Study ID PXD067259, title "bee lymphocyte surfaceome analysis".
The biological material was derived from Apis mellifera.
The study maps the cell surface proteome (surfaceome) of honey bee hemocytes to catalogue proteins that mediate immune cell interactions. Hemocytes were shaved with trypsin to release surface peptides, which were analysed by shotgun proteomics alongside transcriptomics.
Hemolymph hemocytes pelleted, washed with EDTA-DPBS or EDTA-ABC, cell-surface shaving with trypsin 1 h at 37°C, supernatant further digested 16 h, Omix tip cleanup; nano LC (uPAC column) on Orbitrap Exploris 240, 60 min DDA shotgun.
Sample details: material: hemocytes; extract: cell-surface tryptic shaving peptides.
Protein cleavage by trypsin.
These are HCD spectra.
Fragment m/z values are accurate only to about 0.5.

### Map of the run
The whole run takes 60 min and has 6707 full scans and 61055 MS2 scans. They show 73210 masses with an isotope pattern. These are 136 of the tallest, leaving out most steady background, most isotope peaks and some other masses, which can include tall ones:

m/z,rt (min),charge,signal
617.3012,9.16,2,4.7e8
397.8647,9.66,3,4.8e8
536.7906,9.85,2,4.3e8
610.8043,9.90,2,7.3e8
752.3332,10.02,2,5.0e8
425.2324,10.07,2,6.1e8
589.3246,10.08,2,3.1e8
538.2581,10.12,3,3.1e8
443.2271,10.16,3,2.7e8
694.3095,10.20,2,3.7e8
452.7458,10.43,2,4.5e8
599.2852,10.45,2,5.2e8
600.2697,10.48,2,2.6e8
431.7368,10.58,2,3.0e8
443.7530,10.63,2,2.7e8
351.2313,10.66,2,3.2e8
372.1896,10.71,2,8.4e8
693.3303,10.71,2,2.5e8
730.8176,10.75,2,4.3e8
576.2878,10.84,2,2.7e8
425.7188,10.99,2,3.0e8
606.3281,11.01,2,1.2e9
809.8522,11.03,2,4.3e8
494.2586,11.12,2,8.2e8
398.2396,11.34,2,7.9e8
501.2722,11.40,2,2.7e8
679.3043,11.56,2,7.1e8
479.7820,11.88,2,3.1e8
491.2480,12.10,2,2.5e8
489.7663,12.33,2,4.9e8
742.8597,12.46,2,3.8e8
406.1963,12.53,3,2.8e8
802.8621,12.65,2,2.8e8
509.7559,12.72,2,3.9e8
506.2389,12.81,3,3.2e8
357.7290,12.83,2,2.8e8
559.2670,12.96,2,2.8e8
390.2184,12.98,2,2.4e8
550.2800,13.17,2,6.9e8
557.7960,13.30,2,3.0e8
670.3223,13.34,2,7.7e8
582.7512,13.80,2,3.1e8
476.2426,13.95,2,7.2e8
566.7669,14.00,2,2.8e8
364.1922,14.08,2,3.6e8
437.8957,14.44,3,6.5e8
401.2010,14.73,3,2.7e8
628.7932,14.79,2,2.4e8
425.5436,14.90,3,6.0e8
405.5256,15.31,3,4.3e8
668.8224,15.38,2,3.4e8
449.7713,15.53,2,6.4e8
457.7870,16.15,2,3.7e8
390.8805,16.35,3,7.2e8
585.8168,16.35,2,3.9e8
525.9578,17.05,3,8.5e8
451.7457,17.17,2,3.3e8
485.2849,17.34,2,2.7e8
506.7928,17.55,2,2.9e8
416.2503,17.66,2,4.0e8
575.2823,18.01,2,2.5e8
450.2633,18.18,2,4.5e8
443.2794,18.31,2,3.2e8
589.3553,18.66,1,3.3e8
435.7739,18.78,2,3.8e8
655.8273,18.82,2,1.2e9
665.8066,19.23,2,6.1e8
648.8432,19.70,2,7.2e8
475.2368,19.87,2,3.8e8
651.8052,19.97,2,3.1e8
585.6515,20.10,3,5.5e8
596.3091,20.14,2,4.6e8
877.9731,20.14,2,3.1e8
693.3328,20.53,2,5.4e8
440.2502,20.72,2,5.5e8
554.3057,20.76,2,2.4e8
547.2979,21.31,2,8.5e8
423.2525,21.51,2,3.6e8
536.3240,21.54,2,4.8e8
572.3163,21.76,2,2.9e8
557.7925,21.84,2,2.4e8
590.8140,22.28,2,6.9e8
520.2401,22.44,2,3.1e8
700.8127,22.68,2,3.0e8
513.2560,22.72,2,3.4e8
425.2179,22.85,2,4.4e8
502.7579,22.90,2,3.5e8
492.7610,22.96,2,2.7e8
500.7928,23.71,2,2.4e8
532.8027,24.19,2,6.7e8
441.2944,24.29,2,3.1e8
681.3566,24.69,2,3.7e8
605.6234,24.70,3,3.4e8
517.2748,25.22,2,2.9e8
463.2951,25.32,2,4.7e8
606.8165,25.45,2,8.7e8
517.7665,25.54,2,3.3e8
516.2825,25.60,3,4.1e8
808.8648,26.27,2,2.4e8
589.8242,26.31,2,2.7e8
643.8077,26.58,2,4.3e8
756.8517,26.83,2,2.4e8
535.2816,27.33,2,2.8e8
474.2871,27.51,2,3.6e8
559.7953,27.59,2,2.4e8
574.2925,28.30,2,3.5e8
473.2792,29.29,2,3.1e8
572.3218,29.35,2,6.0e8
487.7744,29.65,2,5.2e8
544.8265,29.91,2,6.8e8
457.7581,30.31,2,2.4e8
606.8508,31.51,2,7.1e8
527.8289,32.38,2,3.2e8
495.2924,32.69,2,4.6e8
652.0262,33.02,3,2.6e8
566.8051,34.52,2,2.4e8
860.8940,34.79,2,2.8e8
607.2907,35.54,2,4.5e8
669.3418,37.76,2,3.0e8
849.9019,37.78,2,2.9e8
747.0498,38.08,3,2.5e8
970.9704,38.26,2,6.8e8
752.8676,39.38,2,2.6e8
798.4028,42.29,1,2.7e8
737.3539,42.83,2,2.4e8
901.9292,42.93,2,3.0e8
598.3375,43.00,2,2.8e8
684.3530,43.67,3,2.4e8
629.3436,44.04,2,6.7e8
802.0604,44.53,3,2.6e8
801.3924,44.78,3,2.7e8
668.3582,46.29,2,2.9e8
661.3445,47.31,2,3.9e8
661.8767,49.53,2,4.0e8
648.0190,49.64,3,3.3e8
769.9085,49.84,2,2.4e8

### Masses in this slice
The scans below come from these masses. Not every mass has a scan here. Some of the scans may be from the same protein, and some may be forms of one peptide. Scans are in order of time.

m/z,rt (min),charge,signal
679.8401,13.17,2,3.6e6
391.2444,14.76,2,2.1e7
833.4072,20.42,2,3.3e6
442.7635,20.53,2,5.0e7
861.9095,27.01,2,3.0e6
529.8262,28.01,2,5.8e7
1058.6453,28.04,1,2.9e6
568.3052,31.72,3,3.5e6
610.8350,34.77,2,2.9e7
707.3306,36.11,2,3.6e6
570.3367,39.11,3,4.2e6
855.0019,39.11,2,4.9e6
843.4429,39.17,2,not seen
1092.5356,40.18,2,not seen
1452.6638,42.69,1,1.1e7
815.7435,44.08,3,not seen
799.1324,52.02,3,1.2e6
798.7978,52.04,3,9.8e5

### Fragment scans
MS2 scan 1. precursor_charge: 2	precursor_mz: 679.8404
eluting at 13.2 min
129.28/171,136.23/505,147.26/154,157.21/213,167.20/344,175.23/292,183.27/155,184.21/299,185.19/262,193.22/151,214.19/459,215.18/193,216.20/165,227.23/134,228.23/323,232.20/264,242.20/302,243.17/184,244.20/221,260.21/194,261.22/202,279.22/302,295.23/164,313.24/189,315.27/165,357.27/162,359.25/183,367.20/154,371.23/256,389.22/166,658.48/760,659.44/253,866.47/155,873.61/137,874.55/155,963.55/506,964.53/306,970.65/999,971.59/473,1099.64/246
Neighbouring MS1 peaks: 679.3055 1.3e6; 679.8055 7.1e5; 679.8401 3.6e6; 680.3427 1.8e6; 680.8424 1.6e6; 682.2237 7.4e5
Fragment assignments:
175.23: y1 +R
359.25: y3 +IA
658.48: y6 +PTT
873.61: y8 +SQ
970.65: y9 +P
1099.64: y10 +E
260.21: b2 +QM
389.22: b3 +E
157.21: y1-H2O
228.23: y2-H2O
242.20: b2-H2O
371.23: b3-H2O
232.20: a2
659.44: y6+i
971.59: y9+i
Top hit: QMEPSQPTTIAR
How sure: 99%

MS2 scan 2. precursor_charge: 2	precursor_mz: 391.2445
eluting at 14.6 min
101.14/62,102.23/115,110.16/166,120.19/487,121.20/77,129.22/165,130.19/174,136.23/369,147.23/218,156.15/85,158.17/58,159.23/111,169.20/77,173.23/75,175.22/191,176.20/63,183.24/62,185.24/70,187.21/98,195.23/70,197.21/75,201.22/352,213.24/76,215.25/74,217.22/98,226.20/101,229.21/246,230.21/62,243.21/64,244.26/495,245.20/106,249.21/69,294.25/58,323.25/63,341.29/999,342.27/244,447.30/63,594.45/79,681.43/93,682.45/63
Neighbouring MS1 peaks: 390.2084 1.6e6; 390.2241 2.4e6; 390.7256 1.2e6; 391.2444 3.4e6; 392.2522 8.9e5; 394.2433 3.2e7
Fragment assignments:
147.23: y1 +K
244.26: y2 +P
341.29: y3 +P
229.21: b2 +VE
342.27: b3 +L
129.22: y1-H2O
130.19: y1-NH3
226.20: y2-H2O
323.25: y3-H2O
201.22: a2
Top hit: VELVPPK
How sure: 95%

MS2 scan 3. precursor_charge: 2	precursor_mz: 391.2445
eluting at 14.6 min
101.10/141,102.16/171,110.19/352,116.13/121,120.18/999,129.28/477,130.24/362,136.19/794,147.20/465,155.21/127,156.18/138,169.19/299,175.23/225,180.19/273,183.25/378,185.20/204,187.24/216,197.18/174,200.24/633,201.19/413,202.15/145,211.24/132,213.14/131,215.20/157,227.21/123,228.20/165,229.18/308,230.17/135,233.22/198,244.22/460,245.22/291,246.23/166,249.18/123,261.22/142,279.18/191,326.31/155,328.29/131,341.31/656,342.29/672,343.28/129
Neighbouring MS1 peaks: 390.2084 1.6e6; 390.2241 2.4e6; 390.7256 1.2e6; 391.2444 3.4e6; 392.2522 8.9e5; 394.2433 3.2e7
Same precursor as scan 2 and at about the same time. Shared peaks include scan 2's b2, b3, y1, y2 and y3.
Fragment assignments:
147.20: y1 +K
244.22: y2 +P
341.31: y3 +P
229.18: b2 +VE
342.29: b3 +L
227.21: y2-NH3
211.24: b2-H2O
Top hit: VELVPPK
How sure: 85%
Runners-up: LDLVPPK (prob. 5%)

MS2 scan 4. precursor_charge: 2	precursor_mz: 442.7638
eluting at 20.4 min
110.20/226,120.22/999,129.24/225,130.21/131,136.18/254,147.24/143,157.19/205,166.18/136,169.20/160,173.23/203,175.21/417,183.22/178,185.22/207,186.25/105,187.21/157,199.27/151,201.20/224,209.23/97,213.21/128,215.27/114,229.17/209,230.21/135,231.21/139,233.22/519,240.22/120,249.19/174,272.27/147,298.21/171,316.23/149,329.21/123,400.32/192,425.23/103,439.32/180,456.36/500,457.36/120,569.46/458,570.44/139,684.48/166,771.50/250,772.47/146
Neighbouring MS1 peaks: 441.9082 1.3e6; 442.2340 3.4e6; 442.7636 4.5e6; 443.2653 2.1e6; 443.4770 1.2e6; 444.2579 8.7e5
Fragment assignments:
175.21: y1 +R
456.36: y4 +PAI
569.46: y5 +I
684.48: y6 +D
771.50: y7 +S
201.20: b2 +IS
316.23: b3 +D
157.19: y1-H2O
439.32: y4-NH3
183.22: b2-H2O
298.21: b3-H2O
173.23: a2
457.36: y4+i
570.44: y5+i
772.47: y7+i
Top hit: ISDIPAIR
How sure: 99%

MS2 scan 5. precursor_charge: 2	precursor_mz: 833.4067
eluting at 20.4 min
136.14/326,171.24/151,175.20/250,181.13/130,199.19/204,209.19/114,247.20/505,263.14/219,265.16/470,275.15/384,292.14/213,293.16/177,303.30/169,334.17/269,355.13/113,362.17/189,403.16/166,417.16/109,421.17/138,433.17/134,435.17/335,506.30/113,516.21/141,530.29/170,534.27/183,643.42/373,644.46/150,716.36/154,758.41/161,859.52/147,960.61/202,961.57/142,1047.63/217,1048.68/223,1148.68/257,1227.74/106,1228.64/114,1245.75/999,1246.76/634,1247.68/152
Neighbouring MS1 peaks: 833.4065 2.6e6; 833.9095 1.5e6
Fragment assignments:
175.20: y1 +R
303.30: y2 +Q
530.29: y4 +NI
643.42: y5 +I
758.41: y6 +D
859.52: y7 +T
960.61: y8 +T
1047.63: y9 +S
1148.68: y10 +T
1245.75: y11 +P
293.16: b2 +EY
421.17: b3 +Q
1227.74: y11-H2O
1228.64: y11-NH3
275.15: b2-H2O
403.16: b3-H2O
265.16: a2
136.14: Y immonium
644.46: y5+i
961.57: y8+i
1246.76: y11+i
Top hit: EYQPTSTTDINIQR
How sure: 99%

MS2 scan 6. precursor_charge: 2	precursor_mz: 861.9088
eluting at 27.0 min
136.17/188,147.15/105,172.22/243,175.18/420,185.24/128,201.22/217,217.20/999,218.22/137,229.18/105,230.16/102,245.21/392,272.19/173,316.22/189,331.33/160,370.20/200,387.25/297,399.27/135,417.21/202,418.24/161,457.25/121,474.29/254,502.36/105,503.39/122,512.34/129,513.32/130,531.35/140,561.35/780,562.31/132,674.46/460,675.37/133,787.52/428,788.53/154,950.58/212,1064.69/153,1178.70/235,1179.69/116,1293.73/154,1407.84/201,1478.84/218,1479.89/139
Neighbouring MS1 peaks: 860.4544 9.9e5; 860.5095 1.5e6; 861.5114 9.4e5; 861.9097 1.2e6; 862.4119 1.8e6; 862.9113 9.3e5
Fragment assignments:
175.18: y1 +R
387.25: y3 +PD
474.29: y4 +S
561.35: y5 +S
674.46: y6 +I
787.52: y7 +L
950.58: y8 +Y
1064.69: y9 +N
1178.70: y10 +N
1293.73: y11 +D
1407.84: y12 +N
1478.84: y13 +A
245.21: b2 +ML
316.22: b3 +A
272.19: y2-H2O
370.20: y3-NH3
457.25: y4-NH3
217.20: a2
136.17: Y immonium
562.31: y5+i
675.37: y6+i
788.53: y7+i
1179.69: y10+i
1479.89: y13+i
Top hit: MLANDNNYLISSPDR
How sure: 99%

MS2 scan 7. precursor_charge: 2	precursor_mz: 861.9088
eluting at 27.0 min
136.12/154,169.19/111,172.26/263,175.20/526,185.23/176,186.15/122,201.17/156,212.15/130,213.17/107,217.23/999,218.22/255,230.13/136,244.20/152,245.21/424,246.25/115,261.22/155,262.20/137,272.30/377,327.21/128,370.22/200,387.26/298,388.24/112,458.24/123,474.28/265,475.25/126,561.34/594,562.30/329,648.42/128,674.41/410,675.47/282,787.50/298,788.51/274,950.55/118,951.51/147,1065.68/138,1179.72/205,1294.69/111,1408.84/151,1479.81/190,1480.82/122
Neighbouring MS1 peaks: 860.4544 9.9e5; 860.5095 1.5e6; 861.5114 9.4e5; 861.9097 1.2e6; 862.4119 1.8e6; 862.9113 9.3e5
The same precursor as scan 6 and at about the same time. The peaks in common include scan 6's b2, y1, y3, y4, y5, y6, y7 and y8.
Fragment assignments:
175.20: y1 +R
387.26: y3 +PD
474.28: y4 +S
561.34: y5 +S
674.41: y6 +I
787.50: y7 +L
950.55: y8 +Y
245.21: b2 +ML
370.22: y3-NH3
217.23: a2
136.12: Y immonium
388.24: y3+i
Top hit: MLANDNNYLISSPDR
How sure: 99%

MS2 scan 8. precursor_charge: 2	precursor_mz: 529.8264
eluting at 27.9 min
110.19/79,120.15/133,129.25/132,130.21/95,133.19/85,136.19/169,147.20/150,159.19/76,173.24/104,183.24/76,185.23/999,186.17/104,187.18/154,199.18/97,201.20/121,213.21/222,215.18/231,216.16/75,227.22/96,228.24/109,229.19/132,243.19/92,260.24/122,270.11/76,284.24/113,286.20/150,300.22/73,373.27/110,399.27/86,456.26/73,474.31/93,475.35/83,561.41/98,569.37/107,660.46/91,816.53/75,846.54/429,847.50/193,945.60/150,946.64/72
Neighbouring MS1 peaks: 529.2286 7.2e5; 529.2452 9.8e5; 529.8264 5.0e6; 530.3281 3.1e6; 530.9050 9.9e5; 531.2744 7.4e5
Fragment assignments:
147.20: y1 +K
260.24: y2 +I
373.27: y3 +L
474.31: y4 +T
561.41: y5 +S
660.46: y6 +V
846.54: y8 +GE
945.60: y9 +V
213.21: b2 +IV
270.11: b3 +G
399.27: b4 +E
243.19: y2-NH3
456.26: y4-H2O
185.23: a2
847.50: y8+i
946.64: y9+i
Top hit: IVGEVSTLIK
How sure: 99%

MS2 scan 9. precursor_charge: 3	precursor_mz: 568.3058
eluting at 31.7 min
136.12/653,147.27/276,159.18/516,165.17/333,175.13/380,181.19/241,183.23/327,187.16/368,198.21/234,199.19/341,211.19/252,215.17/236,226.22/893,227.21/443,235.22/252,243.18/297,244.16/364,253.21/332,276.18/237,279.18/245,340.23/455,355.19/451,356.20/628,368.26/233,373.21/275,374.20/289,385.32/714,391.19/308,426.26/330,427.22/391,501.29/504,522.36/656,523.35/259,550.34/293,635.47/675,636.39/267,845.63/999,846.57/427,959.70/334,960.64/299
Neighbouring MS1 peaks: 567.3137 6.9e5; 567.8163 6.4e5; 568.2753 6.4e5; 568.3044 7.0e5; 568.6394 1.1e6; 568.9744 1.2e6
Fragment assignments:
175.13: y1 +R
385.32: y3 +PL
522.36: y4 +H
635.47: y5 +L
845.63: y7 +PI
959.70: y8 +N
244.16: b2 +QD
391.19: b3 +F
368.26: y3-NH3
373.21: b3-H2O
374.20: b3-NH3
501.29: b4-H2O
523.35: y4+i
636.39: y5+i
846.57: y7+i
Top hit: QDFQPQNPILHPLR
How sure: 99%

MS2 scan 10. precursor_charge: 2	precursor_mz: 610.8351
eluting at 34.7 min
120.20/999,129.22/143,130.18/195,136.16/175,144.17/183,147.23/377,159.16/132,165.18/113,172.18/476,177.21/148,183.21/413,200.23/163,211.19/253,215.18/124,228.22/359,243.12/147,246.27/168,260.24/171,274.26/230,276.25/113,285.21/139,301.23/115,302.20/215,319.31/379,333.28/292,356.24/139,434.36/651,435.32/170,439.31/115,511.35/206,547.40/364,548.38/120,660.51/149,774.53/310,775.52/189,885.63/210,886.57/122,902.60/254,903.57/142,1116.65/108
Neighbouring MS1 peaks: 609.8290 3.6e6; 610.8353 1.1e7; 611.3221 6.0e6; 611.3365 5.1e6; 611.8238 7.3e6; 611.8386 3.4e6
Fragment assignments:
147.23: y1 +K
246.27: y2 +V
333.28: y3 +S
434.36: y4 +T
547.40: y5 +I
274.26: y5^2
660.51: y6 +L
774.53: y7 +N
902.60: y8 +Q
172.18: b2 +NG
319.31: b3 +F
129.22: y1-H2O
130.18: y1-NH3
228.22: y2-H2O
885.63: y8-NH3
301.23: b3-H2O
302.20: b3-NH3
144.17: a2
120.20: F immonium
435.32: y4+i
548.38: y5+i
775.52: y7+i
886.57: y8-NH3+i
903.57: y8+i
Top hit: NGFQNLITSVK
How sure: 99%

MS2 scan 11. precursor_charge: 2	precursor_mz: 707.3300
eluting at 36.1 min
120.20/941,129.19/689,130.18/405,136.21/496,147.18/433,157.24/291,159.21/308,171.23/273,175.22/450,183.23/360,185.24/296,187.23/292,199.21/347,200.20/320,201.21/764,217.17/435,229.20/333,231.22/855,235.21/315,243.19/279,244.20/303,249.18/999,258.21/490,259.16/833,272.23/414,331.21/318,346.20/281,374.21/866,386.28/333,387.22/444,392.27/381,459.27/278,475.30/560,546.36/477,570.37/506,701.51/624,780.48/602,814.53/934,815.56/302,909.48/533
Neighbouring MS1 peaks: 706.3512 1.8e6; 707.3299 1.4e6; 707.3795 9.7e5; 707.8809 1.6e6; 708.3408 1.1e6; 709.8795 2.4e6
Fragment assignments:
147.18: y1 +K
475.30: y4 +AQE
546.36: y5 +A
780.48: y7 +SF
909.48: y8 +E
392.27: b3 +EFD
129.19: y1-H2O
374.21: b3-H2O
249.18: a2
120.20: F immonium
Top hit: EFDIESFAAQEK
How sure: 99%

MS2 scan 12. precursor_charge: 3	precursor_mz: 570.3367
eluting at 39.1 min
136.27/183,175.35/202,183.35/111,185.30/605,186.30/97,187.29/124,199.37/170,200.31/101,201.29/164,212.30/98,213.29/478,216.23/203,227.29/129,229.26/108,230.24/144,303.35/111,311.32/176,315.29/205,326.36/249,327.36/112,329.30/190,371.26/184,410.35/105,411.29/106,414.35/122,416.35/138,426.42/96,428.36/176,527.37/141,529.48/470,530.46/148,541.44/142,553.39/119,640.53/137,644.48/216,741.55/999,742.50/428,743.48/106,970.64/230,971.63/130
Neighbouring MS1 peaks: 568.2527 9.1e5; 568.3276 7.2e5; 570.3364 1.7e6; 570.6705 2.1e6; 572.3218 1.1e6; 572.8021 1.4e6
Fragment assignments:
175.35: y1 +R
303.35: y2 +Q
416.35: y3 +I
529.48: y4 +L
644.48: y5 +D
741.55: y6 +P
970.64: y8 +TQ
213.29: b2 +VI
326.36: b3 +I
541.44: b5 +SQ
640.53: b6 +V
185.30: a2
530.46: y4+i
742.50: y6+i
971.63: y8+i
Top hit: VIISQVVTQPDLIQR
How sure: 99%

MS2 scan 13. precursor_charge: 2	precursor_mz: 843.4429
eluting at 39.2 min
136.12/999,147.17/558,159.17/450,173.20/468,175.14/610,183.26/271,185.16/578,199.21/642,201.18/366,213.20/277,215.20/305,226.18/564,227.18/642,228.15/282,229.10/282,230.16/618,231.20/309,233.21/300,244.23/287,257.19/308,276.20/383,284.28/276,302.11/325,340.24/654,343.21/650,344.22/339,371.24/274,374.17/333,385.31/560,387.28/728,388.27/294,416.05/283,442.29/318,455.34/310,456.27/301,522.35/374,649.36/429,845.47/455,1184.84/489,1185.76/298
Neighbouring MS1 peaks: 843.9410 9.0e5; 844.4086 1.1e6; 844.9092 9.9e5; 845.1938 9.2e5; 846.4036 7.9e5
Against scan 9, the neutral mass is about 17.02 Da lighter. Recurring here: that scan's y1, y3, y4 and y7. Shifted by that mass: scan 9's b2 to 227.18, b3 to 374.17.
Fragment assignments:
175.14: y1 +R
385.31: y3 +PL
522.35: y4 +H
845.47: y7 +PIL
1184.84: y10 +PQN
227.18: b2 +[Gln->pyro-Glu]-QD
374.17: b3 +F
199.21: a2
1185.76: y10+i
Top hit: [Gln->pyro-Glu]-QDFQPQNPILHPLR
How sure: 85%
Runners-up: something unlisted (prob. 15%)

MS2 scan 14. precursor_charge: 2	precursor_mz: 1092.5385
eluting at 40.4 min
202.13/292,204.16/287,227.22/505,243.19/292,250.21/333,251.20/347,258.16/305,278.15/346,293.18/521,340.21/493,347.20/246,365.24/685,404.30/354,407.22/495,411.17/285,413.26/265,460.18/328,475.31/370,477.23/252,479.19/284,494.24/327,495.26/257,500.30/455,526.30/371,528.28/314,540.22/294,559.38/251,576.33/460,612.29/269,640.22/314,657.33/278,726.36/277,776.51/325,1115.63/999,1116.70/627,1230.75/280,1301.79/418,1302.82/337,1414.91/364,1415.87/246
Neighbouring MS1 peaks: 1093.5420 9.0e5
Fragment assignments:
404.30: y4
475.31: y5 +A
576.33: y6 +T
776.51: y8 +AE
1115.63: y11 +PEI
1230.75: y12 +D
1301.79: y13 +A
1414.91: y14 +I
251.20: b2 +YS
365.24: b3 +N
528.28: b4 +Y
657.33: b5 +E
559.38: y6-NH3
347.20: b3-H2O
640.22: b5-NH3
500.30: a4
1116.70: y11+i
1302.82: y13+i
1415.87: y14+i
Top hit: YSNYEIIADPEIAETASVAK
How sure: 99%

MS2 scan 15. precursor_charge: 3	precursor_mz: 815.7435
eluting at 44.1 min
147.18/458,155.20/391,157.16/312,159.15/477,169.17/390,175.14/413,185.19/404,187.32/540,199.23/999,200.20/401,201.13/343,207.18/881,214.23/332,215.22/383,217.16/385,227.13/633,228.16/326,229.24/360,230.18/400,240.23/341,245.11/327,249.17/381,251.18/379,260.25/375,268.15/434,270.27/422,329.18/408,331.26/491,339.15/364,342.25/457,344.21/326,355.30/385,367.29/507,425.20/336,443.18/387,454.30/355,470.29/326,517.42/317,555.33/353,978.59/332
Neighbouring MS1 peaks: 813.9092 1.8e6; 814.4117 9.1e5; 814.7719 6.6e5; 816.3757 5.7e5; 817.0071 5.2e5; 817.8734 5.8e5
Fragment assignments:
147.18: y1 +K
260.25: y2 +L
331.26: y3 +A
517.42: y5 +SV
227.13: b2 +LL
342.25: b3 +D
199.23: a2
Top hit: LLDSPGIVFANPGDNSDESSVALK
How sure: 90%

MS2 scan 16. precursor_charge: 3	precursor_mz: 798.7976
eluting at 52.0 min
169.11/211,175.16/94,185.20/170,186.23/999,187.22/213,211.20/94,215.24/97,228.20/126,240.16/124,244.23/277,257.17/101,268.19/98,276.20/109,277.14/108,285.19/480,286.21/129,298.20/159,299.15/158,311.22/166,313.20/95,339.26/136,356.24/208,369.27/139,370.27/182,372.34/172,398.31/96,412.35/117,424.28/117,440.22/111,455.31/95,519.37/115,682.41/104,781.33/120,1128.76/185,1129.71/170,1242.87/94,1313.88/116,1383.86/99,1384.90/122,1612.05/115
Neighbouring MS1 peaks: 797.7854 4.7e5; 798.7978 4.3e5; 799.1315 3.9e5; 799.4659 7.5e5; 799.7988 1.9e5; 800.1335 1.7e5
Fragment assignments:
244.23: y2 +PK
372.34: y3 +K
519.37: y4 +F
682.41: y5 +Y
398.31: y6^2 +L
1128.76: y9 +GLY
1383.86: y12 +AAL
186.23: b2 +AN
285.19: b3 +V
356.24: b4 +A
169.11: b2-NH3
268.19: b3-NH3
339.26: b4-NH3
257.17: a3
Top hit: ANVALTTIGGLAALGLYLYFKPK
How sure: 90%

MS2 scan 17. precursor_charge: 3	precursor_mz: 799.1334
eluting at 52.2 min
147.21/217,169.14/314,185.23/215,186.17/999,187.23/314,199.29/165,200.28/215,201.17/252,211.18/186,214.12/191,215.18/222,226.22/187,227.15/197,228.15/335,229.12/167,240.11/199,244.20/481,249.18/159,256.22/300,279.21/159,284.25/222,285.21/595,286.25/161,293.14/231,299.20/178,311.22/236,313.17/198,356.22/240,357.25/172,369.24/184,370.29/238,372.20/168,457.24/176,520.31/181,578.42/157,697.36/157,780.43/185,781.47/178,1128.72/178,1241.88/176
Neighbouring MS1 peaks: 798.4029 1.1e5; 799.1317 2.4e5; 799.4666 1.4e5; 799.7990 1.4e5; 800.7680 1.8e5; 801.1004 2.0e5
Fragment assignments:
147.21: y1 +K
244.20: y2 +P
372.20: y3 +K
1128.72: y9
1241.88: y10 +L
186.17: b2 +AN
285.21: b3 +V
356.22: b4 +A
226.22: y2-H2O
227.15: y2-NH3
169.14: b2-NH3
Top hit: ANVALTTIGGLAALGLYLYFKPK via the M+1 peak
How sure: 90%

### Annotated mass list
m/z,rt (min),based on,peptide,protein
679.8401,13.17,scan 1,QMEPSQPTTIAR,Protein transport protein Sec31A (A0A7M7GQS4)
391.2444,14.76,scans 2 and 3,VELVPPK,ATP synthase subunit g (A0A7M7LTA8)
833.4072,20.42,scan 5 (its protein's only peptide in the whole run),EYQPTSTTDINIQR,Symplekin isoform X1 (A0A7M7MQD3) (rests on one peptide)
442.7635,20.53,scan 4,ISDIPAIR,ATP synthase subunit g (A0A7M7LTA8)
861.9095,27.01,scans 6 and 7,MLANDNNYLISSPDR,Protein transport protein Sec31A (A0A7M7GQS4)
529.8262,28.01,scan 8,IVGEVSTLIK,ATP synthase subunit g (A0A7M7LTA8)
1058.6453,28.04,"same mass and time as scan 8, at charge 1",IVGEVSTLIK,ATP synthase subunit g (A0A7M7LTA8)
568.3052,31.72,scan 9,QDFQPQNPILHPLR,Protein transport protein Sec31A (A0A7M7GQS4)
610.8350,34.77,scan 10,NGFQNLITSVK,ATP synthase subunit g (A0A7M7LTA8)
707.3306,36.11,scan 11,EFDIESFAAQEK,Guanine nucleotide-binding protein-like 3 homolog (A0A7M7FYG8)
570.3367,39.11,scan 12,VIISQVVTQPDLIQR,Protein transport protein Sec31A (A0A7M7GQS4)
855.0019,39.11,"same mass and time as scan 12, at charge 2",VIISQVVTQPDLIQR,Protein transport protein Sec31A (A0A7M7GQS4)
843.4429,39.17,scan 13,[Gln->pyro-Glu]-QDFQPQNPILHPLR,Protein transport protein Sec31A (A0A7M7GQS4)
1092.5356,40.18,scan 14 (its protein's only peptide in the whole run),YSNYEIIADPEIAETASVAK,"Alpha-(1,6)-fucosyltransferase (A0A7M7M0Y6) (rests on one peptide)"
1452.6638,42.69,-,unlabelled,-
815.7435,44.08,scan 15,LLDSPGIVFANPGDNSDESSVALK,Guanine nucleotide-binding protein-like 3 homolog (A0A7M7FYG8)
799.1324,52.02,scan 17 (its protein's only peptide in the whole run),ANVALTTIGGLAALGLYLYFKPK via the M+1 peak,Up-regulated during skeletal muscle growth protein 5-like (A0A7M7KZE0) (rests on one peptide)
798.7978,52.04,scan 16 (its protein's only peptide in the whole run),ANVALTTIGGLAALGLYLYFKPK,Up-regulated during skeletal muscle growth protein 5-like (A0A7M7KZE0) (rests on one peptide)

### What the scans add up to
- Scans 1, 6, 7, 9, 12 and 13: 4 peptides of Protein transport protein Sec31A (LOC409968, A0A7M7GQS4). These scans cover residues 102-116, 413-427, 1058-1071 and 1114-1125 of its 1247 residues.
- Scans 2, 3, 4, 8 and 10: 4 peptides of ATP synthase subunit g (LOC726222, A0A7M7LTA8). These scans cover residues 4-13 and 32-57 of its 99 residues.
- Scans 11 and 15: 2 peptides of Guanine nucleotide-binding protein-like 3 homolog (724161, A0A7M7FYG8). These scans cover residues 310-333 and 435-446 of its 573 residues.